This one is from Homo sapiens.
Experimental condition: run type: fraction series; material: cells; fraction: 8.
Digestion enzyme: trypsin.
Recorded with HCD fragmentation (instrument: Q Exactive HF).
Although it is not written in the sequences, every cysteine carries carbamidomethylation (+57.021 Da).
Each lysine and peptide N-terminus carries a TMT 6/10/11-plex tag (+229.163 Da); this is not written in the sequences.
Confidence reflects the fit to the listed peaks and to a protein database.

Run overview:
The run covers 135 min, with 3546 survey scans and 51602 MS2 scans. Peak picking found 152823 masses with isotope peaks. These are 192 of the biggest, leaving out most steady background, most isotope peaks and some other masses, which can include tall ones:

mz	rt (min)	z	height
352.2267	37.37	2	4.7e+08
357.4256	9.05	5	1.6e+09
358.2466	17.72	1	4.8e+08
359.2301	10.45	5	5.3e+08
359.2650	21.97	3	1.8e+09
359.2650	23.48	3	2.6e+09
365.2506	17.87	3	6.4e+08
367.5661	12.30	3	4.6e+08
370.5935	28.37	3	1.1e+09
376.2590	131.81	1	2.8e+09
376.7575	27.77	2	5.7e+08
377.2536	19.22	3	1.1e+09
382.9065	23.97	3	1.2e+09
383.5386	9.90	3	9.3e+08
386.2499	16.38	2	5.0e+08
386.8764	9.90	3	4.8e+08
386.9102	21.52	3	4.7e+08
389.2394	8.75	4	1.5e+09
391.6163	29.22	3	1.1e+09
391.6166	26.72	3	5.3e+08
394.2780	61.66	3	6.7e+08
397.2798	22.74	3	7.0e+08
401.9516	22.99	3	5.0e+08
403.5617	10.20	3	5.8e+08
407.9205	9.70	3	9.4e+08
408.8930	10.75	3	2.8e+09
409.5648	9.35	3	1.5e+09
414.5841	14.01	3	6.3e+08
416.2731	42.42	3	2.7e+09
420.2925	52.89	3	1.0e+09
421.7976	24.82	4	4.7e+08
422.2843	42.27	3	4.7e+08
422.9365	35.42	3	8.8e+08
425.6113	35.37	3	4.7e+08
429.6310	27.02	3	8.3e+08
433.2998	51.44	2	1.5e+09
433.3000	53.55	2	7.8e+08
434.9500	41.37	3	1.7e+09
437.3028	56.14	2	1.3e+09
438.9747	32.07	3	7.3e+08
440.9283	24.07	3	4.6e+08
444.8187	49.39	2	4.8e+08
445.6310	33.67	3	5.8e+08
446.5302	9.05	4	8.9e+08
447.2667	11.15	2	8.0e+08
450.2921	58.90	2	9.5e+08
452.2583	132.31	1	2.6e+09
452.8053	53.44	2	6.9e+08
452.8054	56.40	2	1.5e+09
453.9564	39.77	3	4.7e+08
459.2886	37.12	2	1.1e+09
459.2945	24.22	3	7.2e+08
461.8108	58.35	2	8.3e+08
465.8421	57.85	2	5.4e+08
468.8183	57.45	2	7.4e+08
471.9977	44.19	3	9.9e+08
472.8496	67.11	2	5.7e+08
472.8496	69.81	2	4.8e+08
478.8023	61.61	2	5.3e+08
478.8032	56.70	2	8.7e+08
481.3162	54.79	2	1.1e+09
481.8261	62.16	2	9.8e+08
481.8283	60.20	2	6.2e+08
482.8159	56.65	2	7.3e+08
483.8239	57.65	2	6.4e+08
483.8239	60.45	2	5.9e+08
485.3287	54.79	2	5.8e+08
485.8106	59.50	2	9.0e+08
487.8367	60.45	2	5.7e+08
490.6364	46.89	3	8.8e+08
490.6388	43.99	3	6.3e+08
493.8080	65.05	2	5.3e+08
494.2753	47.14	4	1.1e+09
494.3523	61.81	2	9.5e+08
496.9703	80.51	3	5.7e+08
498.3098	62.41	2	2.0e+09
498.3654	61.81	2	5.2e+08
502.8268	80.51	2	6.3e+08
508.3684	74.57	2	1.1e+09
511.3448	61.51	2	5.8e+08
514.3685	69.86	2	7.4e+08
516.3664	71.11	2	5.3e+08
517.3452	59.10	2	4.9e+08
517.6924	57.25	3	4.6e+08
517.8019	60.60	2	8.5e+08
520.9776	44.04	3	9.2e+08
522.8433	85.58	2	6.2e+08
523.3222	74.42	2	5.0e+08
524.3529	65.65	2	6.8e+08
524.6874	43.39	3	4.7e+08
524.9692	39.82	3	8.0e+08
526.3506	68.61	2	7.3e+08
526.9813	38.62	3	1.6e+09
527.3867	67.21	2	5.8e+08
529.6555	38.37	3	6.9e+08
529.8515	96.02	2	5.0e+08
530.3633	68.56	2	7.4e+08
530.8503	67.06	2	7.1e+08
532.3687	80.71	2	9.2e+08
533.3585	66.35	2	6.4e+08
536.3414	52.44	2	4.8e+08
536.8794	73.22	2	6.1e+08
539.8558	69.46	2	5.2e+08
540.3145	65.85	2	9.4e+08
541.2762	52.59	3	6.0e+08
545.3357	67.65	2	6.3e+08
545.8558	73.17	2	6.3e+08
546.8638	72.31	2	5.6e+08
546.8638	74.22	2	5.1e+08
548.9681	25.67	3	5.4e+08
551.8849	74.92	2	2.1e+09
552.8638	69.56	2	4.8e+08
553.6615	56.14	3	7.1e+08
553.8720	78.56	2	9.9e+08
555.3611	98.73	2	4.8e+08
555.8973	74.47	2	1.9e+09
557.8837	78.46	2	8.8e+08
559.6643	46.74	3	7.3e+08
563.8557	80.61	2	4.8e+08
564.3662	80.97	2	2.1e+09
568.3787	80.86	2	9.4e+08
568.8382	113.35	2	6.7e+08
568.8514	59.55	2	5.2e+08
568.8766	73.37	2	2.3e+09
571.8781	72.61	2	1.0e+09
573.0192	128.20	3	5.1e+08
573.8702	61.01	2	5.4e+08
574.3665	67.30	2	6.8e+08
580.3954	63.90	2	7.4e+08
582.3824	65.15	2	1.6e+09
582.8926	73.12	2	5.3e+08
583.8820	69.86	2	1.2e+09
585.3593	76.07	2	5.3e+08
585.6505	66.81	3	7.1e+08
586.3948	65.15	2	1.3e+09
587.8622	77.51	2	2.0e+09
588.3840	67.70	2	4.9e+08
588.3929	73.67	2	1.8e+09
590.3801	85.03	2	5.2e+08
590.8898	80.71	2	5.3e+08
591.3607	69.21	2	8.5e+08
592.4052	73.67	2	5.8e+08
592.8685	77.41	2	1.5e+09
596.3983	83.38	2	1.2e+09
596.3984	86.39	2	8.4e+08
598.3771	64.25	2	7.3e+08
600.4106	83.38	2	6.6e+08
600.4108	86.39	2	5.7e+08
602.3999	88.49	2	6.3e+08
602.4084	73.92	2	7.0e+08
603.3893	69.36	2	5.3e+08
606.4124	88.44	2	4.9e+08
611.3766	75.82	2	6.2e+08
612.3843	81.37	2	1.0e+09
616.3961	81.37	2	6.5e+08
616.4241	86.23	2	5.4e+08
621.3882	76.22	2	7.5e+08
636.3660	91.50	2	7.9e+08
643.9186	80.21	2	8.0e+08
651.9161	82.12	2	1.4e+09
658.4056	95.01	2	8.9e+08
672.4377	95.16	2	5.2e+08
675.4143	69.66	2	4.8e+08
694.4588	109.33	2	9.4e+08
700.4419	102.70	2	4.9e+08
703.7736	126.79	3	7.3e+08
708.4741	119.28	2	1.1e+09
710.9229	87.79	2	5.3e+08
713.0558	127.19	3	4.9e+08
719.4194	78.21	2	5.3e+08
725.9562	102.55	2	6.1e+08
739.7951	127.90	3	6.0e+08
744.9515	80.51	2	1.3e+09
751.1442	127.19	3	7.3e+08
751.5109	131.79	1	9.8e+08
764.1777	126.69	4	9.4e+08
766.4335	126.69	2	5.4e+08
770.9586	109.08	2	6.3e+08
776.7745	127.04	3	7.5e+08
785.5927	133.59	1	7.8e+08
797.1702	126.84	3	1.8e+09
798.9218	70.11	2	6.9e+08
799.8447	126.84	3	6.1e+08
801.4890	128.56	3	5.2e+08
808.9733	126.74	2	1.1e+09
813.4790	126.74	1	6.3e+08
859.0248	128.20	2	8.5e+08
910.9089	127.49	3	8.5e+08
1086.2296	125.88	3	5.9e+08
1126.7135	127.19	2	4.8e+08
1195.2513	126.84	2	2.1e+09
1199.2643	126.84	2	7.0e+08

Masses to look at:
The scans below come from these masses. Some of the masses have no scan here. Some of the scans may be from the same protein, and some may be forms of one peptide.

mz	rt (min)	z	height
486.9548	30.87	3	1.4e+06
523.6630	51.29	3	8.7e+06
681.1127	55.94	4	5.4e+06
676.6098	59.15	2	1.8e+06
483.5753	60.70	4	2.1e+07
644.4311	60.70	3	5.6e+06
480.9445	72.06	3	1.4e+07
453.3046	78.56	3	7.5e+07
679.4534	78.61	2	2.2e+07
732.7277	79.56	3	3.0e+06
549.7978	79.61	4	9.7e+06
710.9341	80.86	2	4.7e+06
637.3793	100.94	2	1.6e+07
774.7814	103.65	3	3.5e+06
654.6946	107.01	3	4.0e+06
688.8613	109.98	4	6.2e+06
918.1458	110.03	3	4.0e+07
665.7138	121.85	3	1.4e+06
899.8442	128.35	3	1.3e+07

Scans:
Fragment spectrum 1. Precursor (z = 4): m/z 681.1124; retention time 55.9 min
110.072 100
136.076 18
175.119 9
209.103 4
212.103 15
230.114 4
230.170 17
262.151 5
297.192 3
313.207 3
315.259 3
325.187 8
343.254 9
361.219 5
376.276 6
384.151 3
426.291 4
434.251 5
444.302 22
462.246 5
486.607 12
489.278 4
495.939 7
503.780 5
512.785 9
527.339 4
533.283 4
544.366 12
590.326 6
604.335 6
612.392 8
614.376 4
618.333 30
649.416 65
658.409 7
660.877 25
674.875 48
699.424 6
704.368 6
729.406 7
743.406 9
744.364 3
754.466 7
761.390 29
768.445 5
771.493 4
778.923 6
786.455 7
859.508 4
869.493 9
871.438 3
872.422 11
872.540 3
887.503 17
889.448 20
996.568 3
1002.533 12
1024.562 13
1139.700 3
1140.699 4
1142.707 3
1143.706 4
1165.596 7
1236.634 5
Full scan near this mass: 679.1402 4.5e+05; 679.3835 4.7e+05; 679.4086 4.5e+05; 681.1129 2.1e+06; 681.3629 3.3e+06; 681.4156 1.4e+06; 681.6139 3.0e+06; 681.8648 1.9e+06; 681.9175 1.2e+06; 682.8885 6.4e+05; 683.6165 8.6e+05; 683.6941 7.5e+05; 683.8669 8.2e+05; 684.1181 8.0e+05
Call: LTPASSTHPNLHAYLQGNTQVSR
Confidence: almost certain, 99%
Peak assignments: 175.119 -> y1; 262.151 -> y2; 361.219 -> y3; 489.278 -> y4; 590.326 -> y5; 704.368 -> y6; 761.390 -> y7; 889.448 -> y8; 1002.533 -> y9; 1165.596 -> y10; 1236.634 -> y11; 343.254 -> b1; 444.302 -> b2; 612.392 -> b4; 699.424 -> b5; 786.455 -> b6; 887.503 -> b7; 1024.562 -> b8; 512.785 -> b8^2; 618.333 -> b10^2; 674.875 -> b11^2; 743.406 -> b12^2; 495.939 -> b12^3; 778.923 -> b13^2; 744.364 -> y7-17; 871.438 -> y8-18; 872.422 -> y8-17; 426.291 -> b2-18; 768.445 -> b6-18; 869.493 -> b7-18; 503.780 -> b8-18^2; 315.259 -> a1; 859.508 -> a7; 996.568 -> a8; 209.103 -> internal HA; 212.103 -> internal PN; 230.114 -> internal TQ; 325.187 -> internal PNL; 462.246 -> internal HPNL; 533.283 -> internal PNLHA; 110.072 -> imm(H); 136.076 -> imm(Y); 230.170 -> intact tag

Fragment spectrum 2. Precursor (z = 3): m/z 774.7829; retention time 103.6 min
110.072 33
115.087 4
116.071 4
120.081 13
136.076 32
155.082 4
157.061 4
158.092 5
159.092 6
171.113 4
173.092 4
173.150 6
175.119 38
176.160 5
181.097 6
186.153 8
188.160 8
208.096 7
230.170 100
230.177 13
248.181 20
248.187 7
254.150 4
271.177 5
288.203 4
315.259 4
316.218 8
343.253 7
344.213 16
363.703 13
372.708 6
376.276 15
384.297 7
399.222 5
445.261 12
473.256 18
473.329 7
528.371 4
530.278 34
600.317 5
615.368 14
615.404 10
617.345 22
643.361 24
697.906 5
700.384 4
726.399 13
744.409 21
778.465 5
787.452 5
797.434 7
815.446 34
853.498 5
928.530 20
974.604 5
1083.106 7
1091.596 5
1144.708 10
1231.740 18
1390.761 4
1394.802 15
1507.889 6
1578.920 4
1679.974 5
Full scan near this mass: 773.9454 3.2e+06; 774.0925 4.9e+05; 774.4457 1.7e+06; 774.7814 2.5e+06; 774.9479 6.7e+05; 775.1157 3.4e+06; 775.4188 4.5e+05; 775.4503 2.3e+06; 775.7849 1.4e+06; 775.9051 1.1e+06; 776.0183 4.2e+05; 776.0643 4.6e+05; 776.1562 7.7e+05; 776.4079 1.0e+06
Call: NEGITALYSGLKPTMIR
Confidence: almost certain, 99%
Peak assignments: 175.119 -> y1; 288.203 -> y2; 617.345 -> y5; 974.604 -> y6; 1144.708 -> y8; 1231.740 -> y9; 1394.802 -> y10; 697.906 -> y10^2; 1507.889 -> y11; 1578.920 -> y12; 1679.974 -> y13; 344.213 -> b1; 473.256 -> b2; 530.278 -> b3; 643.361 -> b4; 744.409 -> b5; 815.446 -> b6; 928.530 -> b7; 1091.596 -> b8; 853.498 -> b12^2; 158.092 -> y1-17; 271.177 -> y2-17; 600.317 -> y5-17; 726.399 -> b5-18; 797.434 -> b6-18; 316.218 -> a1; 445.261 -> a2; 615.368 -> a4; 787.452 -> a6; 155.082 -> internal TA-18; 171.113 -> internal GI; 173.092 -> internal TA; 528.371 -> internal GLK; 615.404 -> internal SGLK; 136.076 -> imm(Y); 230.170 -> intact tag

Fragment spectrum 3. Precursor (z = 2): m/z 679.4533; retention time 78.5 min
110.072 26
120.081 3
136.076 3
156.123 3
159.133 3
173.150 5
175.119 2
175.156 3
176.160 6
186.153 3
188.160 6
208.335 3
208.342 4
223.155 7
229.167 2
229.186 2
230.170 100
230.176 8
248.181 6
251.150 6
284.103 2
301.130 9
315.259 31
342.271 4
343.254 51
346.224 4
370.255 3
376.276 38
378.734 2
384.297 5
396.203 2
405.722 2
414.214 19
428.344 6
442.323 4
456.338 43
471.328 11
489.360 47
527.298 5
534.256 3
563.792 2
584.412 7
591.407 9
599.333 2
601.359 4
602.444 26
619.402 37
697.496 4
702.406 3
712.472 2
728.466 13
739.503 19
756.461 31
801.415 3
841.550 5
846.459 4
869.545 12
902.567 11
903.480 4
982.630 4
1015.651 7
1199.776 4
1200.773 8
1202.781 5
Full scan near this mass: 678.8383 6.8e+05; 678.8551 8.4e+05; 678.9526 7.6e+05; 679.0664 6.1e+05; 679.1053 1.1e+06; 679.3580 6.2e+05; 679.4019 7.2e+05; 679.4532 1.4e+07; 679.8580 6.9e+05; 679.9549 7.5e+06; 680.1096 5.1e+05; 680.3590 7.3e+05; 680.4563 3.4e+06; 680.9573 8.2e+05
Call: ILYHIIK
Confidence: almost certain, 99%
Peak assignments: 376.276 -> y1; 489.360 -> y2; 602.444 -> y3; 739.503 -> y4; 370.255 -> y4^2; 902.567 -> y5; 1015.651 -> y6; 343.254 -> b1; 456.338 -> b2; 619.402 -> b3; 756.461 -> b4; 378.734 -> b4^2; 869.545 -> b5; 982.630 -> b6; 315.259 -> a1; 428.344 -> a2; 591.407 -> a3; 728.466 -> a4; 841.550 -> a5; 223.155 -> internal HI-28; 251.150 -> internal HI; 301.130 -> internal YH; 414.214 -> internal LYH; 527.298 -> internal LYHI; 110.072 -> imm(H); 136.076 -> imm(Y); 230.170 -> intact tag

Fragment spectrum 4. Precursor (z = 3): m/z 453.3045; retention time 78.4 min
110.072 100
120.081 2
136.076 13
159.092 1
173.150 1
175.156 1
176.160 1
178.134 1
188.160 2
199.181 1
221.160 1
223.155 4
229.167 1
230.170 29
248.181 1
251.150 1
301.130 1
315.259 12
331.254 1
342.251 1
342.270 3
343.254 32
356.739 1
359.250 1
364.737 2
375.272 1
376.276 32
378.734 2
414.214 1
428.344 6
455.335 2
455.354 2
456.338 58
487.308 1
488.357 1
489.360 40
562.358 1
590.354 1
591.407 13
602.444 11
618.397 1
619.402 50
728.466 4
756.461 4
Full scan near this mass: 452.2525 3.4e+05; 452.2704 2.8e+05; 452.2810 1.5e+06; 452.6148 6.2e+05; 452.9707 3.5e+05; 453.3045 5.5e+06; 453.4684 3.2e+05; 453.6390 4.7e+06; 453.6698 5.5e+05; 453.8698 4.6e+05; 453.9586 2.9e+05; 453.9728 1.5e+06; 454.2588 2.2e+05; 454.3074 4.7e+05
Same neutral mass as scan 3, in a different charge state and at about the same time. Recurring here: that scan's b1, b2, b3, b4, b4^2, y1, y2 and y3.
Call: ILYHIIK
Confidence: almost certain, 99%
Peak assignments: 376.276 -> y1; 489.360 -> y2; 602.444 -> y3; 343.254 -> b1; 456.338 -> b2; 619.402 -> b3; 756.461 -> b4; 378.734 -> b4^2; 359.250 -> y1-17; 315.259 -> a1; 428.344 -> a2; 591.407 -> a3; 728.466 -> a4; 223.155 -> internal HI-28; 251.150 -> internal HI; 301.130 -> internal YH; 414.214 -> internal LYH; 110.072 -> imm(H); 136.076 -> imm(Y); 230.170 -> intact tag

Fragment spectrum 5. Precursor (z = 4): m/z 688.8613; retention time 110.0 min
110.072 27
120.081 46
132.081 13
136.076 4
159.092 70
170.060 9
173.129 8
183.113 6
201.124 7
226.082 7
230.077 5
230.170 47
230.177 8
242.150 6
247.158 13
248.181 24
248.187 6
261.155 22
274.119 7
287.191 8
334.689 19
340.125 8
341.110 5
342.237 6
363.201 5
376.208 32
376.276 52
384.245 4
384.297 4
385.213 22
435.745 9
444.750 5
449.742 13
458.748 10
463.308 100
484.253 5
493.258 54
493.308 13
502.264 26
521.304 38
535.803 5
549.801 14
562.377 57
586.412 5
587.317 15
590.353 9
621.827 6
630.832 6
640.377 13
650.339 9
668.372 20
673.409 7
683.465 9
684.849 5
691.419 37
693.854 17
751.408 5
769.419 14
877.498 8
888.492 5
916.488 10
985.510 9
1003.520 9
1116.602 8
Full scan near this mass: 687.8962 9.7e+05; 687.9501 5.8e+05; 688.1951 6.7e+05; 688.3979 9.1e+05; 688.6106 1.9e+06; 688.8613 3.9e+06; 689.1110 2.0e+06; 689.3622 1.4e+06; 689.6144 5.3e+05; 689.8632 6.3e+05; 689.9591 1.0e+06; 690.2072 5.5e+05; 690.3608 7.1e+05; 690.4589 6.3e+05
Call: GPHFTFSLGSGSLQNDWEVSK via the M+1 peak
Confidence: almost certain, 99%
Peak assignments: 376.276 -> y1; 463.308 -> y2; 562.377 -> y3; 691.419 -> y4; 877.498 -> y5; 287.191 -> b1; 384.245 -> b2; 521.304 -> b3; 261.155 -> b3^2; 668.372 -> b4; 334.689 -> b4^2; 769.419 -> b5; 385.213 -> b5^2; 916.488 -> b6; 458.748 -> b6^2; 1003.520 -> b7; 502.264 -> b7^2; 1116.602 -> b8; 587.317 -> b9^2; 630.832 -> b10^2; 673.409 -> y4-18; 751.408 -> b5-18; 376.208 -> b5-18^2; 449.742 -> b6-18^2; 985.510 -> b7-18; 493.258 -> b7-18^2; 549.801 -> b8-18^2; 621.827 -> b10-18^2; 650.339 -> b11-18^2; 693.854 -> b12-18^2; 493.308 -> a3; 640.377 -> a4; 888.492 -> a6; 173.129 -> internal SL-28; 183.113 -> internal SL-18; 201.124 -> internal SL; 230.077 -> internal ND; 242.150 -> internal LQ; 110.072 -> imm(H); 120.081 -> imm(F); 159.092 -> imm(W); 230.170 -> intact tag

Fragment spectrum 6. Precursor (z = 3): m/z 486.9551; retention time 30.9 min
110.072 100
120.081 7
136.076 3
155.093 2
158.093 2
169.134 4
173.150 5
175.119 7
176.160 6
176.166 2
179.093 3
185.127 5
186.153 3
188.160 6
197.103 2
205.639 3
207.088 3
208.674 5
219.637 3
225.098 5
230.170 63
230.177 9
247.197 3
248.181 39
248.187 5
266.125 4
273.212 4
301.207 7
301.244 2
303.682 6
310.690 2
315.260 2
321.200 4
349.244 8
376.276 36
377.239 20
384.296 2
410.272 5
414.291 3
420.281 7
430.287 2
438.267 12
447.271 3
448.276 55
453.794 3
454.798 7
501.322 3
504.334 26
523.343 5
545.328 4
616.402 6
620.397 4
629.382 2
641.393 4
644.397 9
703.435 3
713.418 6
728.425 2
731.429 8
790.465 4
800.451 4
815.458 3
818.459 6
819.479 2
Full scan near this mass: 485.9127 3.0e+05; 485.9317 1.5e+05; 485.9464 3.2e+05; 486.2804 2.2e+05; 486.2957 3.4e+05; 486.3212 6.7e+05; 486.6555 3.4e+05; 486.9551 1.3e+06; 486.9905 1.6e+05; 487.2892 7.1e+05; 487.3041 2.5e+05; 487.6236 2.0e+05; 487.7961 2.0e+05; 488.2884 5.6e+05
Call: FAPVSSHQK
Confidence: almost certain, 99%
Peak assignments: 376.276 -> y1; 504.334 -> y2; 641.393 -> y3; 321.200 -> y3^2; 728.425 -> y4; 815.458 -> y5; 377.239 -> b1; 448.276 -> b2; 545.328 -> b3; 644.397 -> b4; 731.429 -> b5; 818.459 -> b6; 713.418 -> b5-18; 800.451 -> b6-18; 349.244 -> a1; 420.281 -> a2; 616.402 -> a4; 703.435 -> a5; 790.465 -> a6; 197.103 -> internal SH-28; 207.088 -> internal SH-18; 225.098 -> internal SH; 266.125 -> internal HQ; 110.072 -> imm(H); 120.081 -> imm(F); 230.170 -> intact tag

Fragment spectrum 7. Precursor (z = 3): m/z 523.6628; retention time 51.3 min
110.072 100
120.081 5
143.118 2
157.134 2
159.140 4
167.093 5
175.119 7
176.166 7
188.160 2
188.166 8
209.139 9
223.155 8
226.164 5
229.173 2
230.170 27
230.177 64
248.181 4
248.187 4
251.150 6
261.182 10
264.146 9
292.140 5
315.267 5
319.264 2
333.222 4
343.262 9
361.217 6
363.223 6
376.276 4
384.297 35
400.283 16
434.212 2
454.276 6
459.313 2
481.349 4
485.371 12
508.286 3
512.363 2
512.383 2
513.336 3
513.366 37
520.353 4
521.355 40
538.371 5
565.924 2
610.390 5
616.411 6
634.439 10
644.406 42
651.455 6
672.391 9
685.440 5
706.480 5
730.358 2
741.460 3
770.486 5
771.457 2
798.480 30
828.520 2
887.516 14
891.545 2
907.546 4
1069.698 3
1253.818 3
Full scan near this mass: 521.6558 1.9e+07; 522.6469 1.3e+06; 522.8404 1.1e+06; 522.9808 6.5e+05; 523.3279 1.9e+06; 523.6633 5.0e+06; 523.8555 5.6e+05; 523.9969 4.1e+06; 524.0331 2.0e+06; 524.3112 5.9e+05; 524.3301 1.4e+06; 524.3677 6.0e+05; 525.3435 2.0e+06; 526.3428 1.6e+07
Call: no confident match

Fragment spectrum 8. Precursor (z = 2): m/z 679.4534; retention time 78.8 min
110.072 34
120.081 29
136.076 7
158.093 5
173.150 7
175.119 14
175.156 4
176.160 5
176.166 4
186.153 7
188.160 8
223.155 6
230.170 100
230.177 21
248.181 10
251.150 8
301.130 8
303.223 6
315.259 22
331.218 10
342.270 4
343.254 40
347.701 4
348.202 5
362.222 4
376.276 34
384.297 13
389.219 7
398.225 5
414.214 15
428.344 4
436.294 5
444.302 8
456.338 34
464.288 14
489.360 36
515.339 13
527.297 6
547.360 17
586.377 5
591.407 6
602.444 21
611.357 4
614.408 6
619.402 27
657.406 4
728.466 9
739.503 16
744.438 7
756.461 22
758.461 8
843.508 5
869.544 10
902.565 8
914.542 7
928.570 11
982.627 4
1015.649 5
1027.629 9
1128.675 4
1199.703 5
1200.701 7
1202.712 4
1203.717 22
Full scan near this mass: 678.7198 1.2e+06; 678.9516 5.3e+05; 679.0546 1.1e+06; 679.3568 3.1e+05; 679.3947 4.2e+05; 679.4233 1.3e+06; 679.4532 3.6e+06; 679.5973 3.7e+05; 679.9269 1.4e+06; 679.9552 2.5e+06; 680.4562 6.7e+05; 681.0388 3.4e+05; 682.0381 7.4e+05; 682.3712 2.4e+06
The same precursor as scan 3 and at about the same time. Shared peaks include scan 3's b5, b6, y1, y2, y3, y4, y5 and y6.
Call: ILYHIIK
Confidence: almost certain, 99%
Peak assignments: 376.276 -> y1; 489.360 -> y2; 602.444 -> y3; 739.503 -> y4; 902.565 -> y5; 1015.649 -> y6; 343.254 -> b1; 456.338 -> b2; 619.402 -> b3; 756.461 -> b4; 869.544 -> b5; 982.627 -> b6; 315.259 -> a1; 428.344 -> a2; 591.407 -> a3; 728.466 -> a4; 223.155 -> internal HI-28; 251.150 -> internal HI; 301.130 -> internal YH; 414.214 -> internal LYH; 527.297 -> internal LYHI; 110.072 -> imm(H); 136.076 -> imm(Y); 230.170 -> intact tag
Probably mixed in: TLAVSGLGVVGR, 2+, precursor 679.42. Ions: 175.119 -> y1; 444.302 -> b2; 515.339 -> b3; 614.408 -> b4; 657.406 -> y7; 744.438 -> y8; 758.461 -> b6; 843.508 -> y9; 914.542 -> y10; 928.570 -> b8; 1027.629 -> b9

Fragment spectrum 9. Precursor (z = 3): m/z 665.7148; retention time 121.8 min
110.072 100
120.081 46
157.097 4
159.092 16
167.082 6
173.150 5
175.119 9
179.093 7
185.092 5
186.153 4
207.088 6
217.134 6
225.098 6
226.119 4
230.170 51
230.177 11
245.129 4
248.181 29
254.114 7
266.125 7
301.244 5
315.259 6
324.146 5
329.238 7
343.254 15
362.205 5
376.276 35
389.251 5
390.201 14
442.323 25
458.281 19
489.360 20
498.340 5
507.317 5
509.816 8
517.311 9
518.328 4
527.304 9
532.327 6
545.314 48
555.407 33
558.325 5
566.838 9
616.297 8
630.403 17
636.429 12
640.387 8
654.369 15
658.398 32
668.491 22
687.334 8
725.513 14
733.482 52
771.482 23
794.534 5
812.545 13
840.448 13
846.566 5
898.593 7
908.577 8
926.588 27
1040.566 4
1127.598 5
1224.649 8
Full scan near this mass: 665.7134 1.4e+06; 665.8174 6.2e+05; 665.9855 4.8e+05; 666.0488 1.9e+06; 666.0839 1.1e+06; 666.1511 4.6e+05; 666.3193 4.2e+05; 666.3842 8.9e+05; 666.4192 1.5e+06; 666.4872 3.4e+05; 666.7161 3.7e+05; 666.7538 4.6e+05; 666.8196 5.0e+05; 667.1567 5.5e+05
Call: VESILPSSLWHQLTR
Confidence: almost certain, 99%
Peak assignments: 175.119 -> y1; 389.251 -> y3; 517.311 -> y4; 654.369 -> y5; 840.448 -> y6; 1040.566 -> y8; 1127.598 -> y9; 1224.649 -> y10; 329.238 -> b1; 458.281 -> b2; 545.314 -> b3; 658.398 -> b4; 771.482 -> b5; 527.304 -> b3-18; 640.387 -> b4-18; 301.244 -> a1; 630.403 -> a4; 110.072 -> imm(H); 159.092 -> imm(W); 230.170 -> intact tag
Probably mixed in: LVLIGSNHSLPFLK, 3+, precursor 666.09. Ions: 376.276 -> y1; 442.323 -> b2; 489.360 -> y2; 555.407 -> b3; 636.429 -> y3; 668.491 -> b4; 725.513 -> b5; 733.482 -> y4; 812.545 -> b6; 846.566 -> y5; 926.588 -> b7

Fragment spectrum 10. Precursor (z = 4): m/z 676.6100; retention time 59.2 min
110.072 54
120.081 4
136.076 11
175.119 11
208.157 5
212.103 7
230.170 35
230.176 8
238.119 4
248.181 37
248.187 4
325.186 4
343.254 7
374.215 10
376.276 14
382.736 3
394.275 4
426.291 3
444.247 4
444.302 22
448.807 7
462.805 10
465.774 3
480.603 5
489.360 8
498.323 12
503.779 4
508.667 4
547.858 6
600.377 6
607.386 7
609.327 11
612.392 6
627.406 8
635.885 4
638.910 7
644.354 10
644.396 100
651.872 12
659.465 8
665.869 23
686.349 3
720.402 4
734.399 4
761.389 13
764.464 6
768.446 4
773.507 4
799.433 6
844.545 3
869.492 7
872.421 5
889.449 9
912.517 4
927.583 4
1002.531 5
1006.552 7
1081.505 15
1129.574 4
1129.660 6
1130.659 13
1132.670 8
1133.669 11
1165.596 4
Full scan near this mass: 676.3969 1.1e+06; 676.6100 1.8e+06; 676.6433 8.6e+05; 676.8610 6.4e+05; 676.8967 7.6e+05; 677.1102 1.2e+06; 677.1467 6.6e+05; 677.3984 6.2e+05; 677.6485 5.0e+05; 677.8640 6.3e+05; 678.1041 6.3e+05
Call: LTPAS(-18.01)STHPNLHAYLQGNTQVSR
Confidence: about even, 40%
Runners-up: LTPASS(-18.01)THPNLHAYLQGNTQVSR (about even, 40%); LTPASST(-18.01)HPNLHAYLQGNTQVSR (less likely, 10%)
Same sequence; the site is what is uncertain.
Peak assignments (first sequence): 175.119 -> y1; 761.389 -> y7; 889.449 -> y8; 1002.531 -> y9; 1165.596 -> y10; 343.254 -> b1; 444.302 -> b2; 612.392 -> b4; 768.446 -> b6; 869.492 -> b7; 1006.552 -> b8; 503.779 -> b8^2; 609.327 -> b10^2; 665.869 -> b11^2; 734.399 -> b12^2; 872.421 -> y8-17; 426.291 -> b2-18; 238.119 -> internal PAS(-18.01); 325.186 -> internal PNL; 110.072 -> imm(H); 136.076 -> imm(Y); 230.170 -> intact tag

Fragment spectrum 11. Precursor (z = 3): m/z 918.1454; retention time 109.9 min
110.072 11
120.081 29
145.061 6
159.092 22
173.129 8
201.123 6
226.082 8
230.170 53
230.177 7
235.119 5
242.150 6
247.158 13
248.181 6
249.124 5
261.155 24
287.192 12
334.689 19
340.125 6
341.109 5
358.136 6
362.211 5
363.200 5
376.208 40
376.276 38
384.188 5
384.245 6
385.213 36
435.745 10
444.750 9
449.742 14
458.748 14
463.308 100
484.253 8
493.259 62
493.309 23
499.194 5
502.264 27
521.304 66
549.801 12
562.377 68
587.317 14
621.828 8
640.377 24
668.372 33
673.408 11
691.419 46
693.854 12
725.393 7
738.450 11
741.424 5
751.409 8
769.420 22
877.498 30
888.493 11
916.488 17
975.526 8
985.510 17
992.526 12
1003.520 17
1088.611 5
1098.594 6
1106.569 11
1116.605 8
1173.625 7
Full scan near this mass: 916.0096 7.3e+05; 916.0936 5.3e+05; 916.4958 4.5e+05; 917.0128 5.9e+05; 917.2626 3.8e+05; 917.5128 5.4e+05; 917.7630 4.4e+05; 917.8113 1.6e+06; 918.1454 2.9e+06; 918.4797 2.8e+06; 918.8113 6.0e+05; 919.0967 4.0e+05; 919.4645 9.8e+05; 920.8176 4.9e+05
Call: GPHFTFSLGSGSLQNDWEVSK via the M+1 peak
Confidence: almost certain, 99%
Peak assignments: 376.276 -> y1; 463.308 -> y2; 562.377 -> y3; 691.419 -> y4; 877.498 -> y5; 992.526 -> y6; 1106.569 -> y7; 287.192 -> b1; 384.245 -> b2; 521.304 -> b3; 261.155 -> b3^2; 668.372 -> b4; 334.689 -> b4^2; 769.420 -> b5; 385.213 -> b5^2; 916.488 -> b6; 458.748 -> b6^2; 1003.520 -> b7; 502.264 -> b7^2; 1116.605 -> b8; 1173.625 -> b9; 587.317 -> b9^2; 673.408 -> y4-18; 751.409 -> b5-18; 376.208 -> b5-18^2; 449.742 -> b6-18^2; 985.510 -> b7-18; 493.259 -> b7-18^2; 1098.594 -> b8-18; 549.801 -> b8-18^2; 621.828 -> b10-18^2; 693.854 -> b12-18^2; 493.309 -> a3; 640.377 -> a4; 741.424 -> a5; 888.493 -> a6; 975.526 -> a7; 1088.611 -> a8; 145.061 -> internal GS; 173.129 -> internal SL-28; 201.123 -> internal SL; 235.119 -> internal PH; 242.150 -> internal LQ; 249.124 -> internal FT; 358.136 -> internal QND; 110.072 -> imm(H); 120.081 -> imm(F); 159.092 -> imm(W); 230.170 -> intact tag

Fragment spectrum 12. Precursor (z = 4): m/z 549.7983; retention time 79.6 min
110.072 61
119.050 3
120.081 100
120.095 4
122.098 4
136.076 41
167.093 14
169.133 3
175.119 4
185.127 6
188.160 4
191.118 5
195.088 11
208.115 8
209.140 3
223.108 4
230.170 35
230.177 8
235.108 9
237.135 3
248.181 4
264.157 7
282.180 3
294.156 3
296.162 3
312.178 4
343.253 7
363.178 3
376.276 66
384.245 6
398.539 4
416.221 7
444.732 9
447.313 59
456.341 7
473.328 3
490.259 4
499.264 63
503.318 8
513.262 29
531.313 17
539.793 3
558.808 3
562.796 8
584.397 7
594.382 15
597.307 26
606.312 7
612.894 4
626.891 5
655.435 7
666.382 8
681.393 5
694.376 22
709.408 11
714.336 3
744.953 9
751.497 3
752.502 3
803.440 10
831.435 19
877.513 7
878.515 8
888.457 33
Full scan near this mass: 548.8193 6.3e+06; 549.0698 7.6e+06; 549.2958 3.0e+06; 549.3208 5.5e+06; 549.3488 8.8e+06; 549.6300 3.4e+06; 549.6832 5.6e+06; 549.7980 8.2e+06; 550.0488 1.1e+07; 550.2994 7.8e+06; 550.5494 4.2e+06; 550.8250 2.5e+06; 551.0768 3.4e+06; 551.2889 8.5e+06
Call: PGFYHGHVSYLDFAK
Confidence: almost certain, 99%
Peak assignments: 376.276 -> y1; 447.313 -> y2; 594.382 -> y3; 709.408 -> y4; 384.245 -> b2; 531.313 -> b3; 694.376 -> b4; 831.435 -> b5; 416.221 -> b5^2; 888.457 -> b6; 444.732 -> b6^2; 513.262 -> b7^2; 562.796 -> b8^2; 606.312 -> b9^2; 597.307 -> b9-18^2; 503.318 -> a3; 666.382 -> a4; 803.440 -> a5; 167.093 -> internal HG-28; 195.088 -> internal HG; 209.140 -> internal HV-28; 237.135 -> internal HV; 294.156 -> internal GHV; 110.072 -> imm(H); 120.081 -> imm(F); 136.076 -> imm(Y); 230.170 -> intact tag

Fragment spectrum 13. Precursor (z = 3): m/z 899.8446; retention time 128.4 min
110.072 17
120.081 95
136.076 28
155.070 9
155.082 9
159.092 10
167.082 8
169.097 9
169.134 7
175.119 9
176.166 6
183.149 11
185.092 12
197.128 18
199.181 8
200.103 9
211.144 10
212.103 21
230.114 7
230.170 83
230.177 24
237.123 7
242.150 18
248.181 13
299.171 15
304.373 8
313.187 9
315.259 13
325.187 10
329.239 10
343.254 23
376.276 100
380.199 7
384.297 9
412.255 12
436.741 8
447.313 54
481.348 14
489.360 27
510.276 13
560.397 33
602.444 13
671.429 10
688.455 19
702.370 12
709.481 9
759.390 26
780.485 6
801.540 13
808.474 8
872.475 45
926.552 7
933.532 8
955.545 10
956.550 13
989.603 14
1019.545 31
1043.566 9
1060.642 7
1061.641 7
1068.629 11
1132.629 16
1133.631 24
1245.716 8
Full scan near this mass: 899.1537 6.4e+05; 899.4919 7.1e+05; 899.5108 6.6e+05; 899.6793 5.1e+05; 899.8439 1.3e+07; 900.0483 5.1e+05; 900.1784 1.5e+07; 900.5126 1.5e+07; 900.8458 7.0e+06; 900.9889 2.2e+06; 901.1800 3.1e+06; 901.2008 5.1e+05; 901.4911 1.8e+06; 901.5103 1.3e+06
Call: LPM(+15.99)DGLFLIQTYAGMLQLAK
Confidence: almost certain, 99%
Peak assignments: 376.276 -> y1; 447.313 -> y2; 560.397 -> y3; 688.455 -> y4; 801.540 -> y5; 989.603 -> y7; 1060.642 -> y8; 343.254 -> b1; 702.370 -> b4; 759.390 -> b5; 872.475 -> b6; 1019.545 -> b7; 1132.629 -> b8; 1245.716 -> b9; 671.429 -> y4-17; 808.474 -> b6-64; 955.545 -> b7-64; 1068.629 -> b8-64; 315.259 -> a1; 212.103 -> internal QT-18; 230.114 -> internal QT; 242.150 -> internal IQ; 313.187 -> internal QLA; 120.081 -> imm(F); 136.076 -> imm(Y); 230.170 -> intact tag; 1061.641 -> y8 13C

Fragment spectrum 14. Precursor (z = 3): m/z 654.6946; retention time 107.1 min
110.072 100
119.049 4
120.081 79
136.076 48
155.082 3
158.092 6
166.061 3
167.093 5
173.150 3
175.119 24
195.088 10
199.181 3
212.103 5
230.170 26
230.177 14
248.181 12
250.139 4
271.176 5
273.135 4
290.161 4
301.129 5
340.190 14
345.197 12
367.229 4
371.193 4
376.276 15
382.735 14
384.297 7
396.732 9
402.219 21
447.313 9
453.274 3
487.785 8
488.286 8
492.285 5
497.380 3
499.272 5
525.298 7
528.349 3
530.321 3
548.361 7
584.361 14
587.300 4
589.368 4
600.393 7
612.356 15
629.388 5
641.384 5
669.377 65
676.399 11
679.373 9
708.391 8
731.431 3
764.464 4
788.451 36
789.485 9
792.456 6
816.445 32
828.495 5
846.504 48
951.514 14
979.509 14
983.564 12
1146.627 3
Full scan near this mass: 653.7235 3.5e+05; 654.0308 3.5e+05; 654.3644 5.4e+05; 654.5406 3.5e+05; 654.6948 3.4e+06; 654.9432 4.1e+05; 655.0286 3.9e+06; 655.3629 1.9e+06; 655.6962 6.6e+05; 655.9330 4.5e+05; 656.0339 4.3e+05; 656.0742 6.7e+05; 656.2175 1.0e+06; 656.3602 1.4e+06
Call: DGPLGFYHGLSSTLLR
Confidence: almost certain, 99%
Peak assignments: 175.119 -> y1; 589.368 -> y5; 676.399 -> y6; 789.485 -> y7; 846.504 -> y8; 983.564 -> y9; 492.285 -> y9^2; 1146.627 -> y10; 345.197 -> b1; 402.219 -> b2; 499.272 -> b3; 612.356 -> b4; 669.377 -> b5; 816.445 -> b6; 979.509 -> b7; 587.300 -> b9^2; 158.092 -> y1-17; 271.176 -> y2-17; 828.495 -> y8-18; 584.361 -> a4; 641.384 -> a5; 788.451 -> a6; 951.514 -> a7; 155.082 -> internal GP; 167.093 -> internal HG-28; 195.088 -> internal HG; 273.135 -> internal YH-28; 301.129 -> internal YH; 110.072 -> imm(H); 120.081 -> imm(F); 136.076 -> imm(Y); 230.170 -> intact tag

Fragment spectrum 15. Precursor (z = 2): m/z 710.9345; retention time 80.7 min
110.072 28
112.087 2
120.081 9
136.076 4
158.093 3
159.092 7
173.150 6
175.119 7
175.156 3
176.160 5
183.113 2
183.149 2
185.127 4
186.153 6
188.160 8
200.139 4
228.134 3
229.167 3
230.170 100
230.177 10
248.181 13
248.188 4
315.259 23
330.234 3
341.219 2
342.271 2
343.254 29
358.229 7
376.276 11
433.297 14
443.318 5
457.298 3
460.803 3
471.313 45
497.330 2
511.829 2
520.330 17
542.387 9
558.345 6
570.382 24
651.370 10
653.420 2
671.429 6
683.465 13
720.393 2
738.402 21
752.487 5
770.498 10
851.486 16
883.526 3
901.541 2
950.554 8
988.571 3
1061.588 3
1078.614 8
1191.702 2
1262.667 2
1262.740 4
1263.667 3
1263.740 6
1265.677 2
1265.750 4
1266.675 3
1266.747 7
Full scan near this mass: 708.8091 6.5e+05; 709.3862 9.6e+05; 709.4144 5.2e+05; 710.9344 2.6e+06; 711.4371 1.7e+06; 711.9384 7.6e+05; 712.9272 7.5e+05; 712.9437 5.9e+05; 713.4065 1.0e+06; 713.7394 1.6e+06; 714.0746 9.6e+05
Call: IQVLSMSGK
Confidence: almost certain, 99%
Peak assignments: 376.276 -> y1; 433.297 -> y2; 520.330 -> y3; 651.370 -> y4; 738.402 -> y5; 851.486 -> y6; 950.554 -> y7; 1078.614 -> y8; 343.254 -> b1; 471.313 -> b2; 570.382 -> b3; 683.465 -> b4; 770.498 -> b5; 901.541 -> b6; 988.571 -> b7; 720.393 -> y5-18; 1061.588 -> y8-17; 752.487 -> b5-18; 883.526 -> b6-18; 315.259 -> a1; 443.318 -> a2; 542.387 -> a3; 200.139 -> internal QV-28; 228.134 -> internal QV; 341.219 -> internal QVL; 230.170 -> intact tag

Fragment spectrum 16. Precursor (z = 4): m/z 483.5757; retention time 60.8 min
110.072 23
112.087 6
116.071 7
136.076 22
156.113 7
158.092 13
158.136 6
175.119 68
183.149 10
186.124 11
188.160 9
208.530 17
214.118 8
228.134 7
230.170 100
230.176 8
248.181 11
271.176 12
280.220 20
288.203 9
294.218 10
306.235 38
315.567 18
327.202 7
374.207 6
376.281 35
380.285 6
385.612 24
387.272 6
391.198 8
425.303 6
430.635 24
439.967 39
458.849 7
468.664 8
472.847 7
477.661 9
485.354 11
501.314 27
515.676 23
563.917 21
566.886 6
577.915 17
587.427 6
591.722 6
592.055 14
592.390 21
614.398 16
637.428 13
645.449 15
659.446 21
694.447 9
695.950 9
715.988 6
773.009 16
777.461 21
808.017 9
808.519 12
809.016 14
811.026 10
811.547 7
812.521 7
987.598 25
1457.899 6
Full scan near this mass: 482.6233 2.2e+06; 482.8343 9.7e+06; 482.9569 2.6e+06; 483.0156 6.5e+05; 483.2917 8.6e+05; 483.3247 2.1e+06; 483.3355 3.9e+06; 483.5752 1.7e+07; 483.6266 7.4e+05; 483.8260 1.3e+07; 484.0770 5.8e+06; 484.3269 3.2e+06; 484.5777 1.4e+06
Call: KKPIYINVIR
Confidence: almost certain, 99%
Peak assignments: 175.119 -> y1; 288.203 -> y2; 387.272 -> y3; 501.314 -> y4; 614.398 -> y5; 777.461 -> y6; 987.598 -> y8; 587.427 -> b1; 294.218 -> b1^2; 472.847 -> b2^2; 315.567 -> b2^3; 577.915 -> b4^2; 385.612 -> b4^3; 659.446 -> b5^2; 439.967 -> b5^3; 715.988 -> b6^2; 477.661 -> b6^3; 773.009 -> b7^2; 515.676 -> b7^3; 158.092 -> y1-17; 271.176 -> y2-17; 186.124 -> internal NV-28; 214.118 -> internal NV; 228.134 -> internal IN; 327.202 -> internal INV; 374.207 -> internal PIY; 391.198 -> internal YIN; 112.087 -> imm(R-17); 136.076 -> imm(Y); 230.170 -> intact tag

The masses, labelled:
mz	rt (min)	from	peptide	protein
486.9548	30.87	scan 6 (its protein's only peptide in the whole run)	FAPVSSHQK	NDNF (rests on one peptide)
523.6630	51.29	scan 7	no label	-
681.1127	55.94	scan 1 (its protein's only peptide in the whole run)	LTPASSTHPNLHAYLQGNTQVSR	PRUNE1 (rests on one peptide)
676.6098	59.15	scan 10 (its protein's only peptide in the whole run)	LTPAS(-18.01)STHPNLHAYLQGNTQVSR (site uncertain)	PRUNE1 (rests on one peptide)
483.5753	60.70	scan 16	KKPIYINVIR	HS2ST1
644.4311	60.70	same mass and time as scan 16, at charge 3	KKPIYINVIR	HS2ST1
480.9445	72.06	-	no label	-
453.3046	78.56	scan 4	ILYHIIK	CDH17
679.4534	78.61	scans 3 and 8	ILYHIIK	CDH17
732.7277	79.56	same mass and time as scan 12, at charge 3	PGFYHGHVSYLDFAK	HS2ST1
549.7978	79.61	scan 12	PGFYHGHVSYLDFAK	HS2ST1
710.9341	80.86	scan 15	IQVLSMSGK	SLC25A15
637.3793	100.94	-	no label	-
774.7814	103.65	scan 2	NEGITALYSGLKPTMIR	SLC25A15
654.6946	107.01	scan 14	DGPLGFYHGLSSTLLR	SLC25A15
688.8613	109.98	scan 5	GPHFTFSLGSGSLQNDWEVSK via the M+1 peak	CDH17
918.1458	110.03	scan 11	GPHFTFSLGSGSLQNDWEVSK via the M+1 peak	CDH17
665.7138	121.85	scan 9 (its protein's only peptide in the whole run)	VESILPSSLWHQLTR	ST7 (or a close relative) (rests on one peptide)
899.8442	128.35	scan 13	LPM(+15.99)DGLFLIQTYAGMLQLAK	CDH17

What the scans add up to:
- Scans 2, 14 and 15: 3 peptides of Mitochondrial ornithine transporter 1 (SLC25A15, Q9Y619). These scans cover residues 164-179, 237-245 and 259-275 of its 301 residues.
- Scans 3, 4, 5, 8, 11 and 13: 3 peptides of Cadherin-17 (CDH17, Q12864). These scans cover residues 388-407, 487-493 and 700-720 of its 832 residues.
- Scans 12 and 16: 2 peptides of Heparan sulfate 2-O-sulfotransferase 1 (HS2ST1, Q7LGA3). These scans cover residues 136-150 and 155-164 of its 356 residues.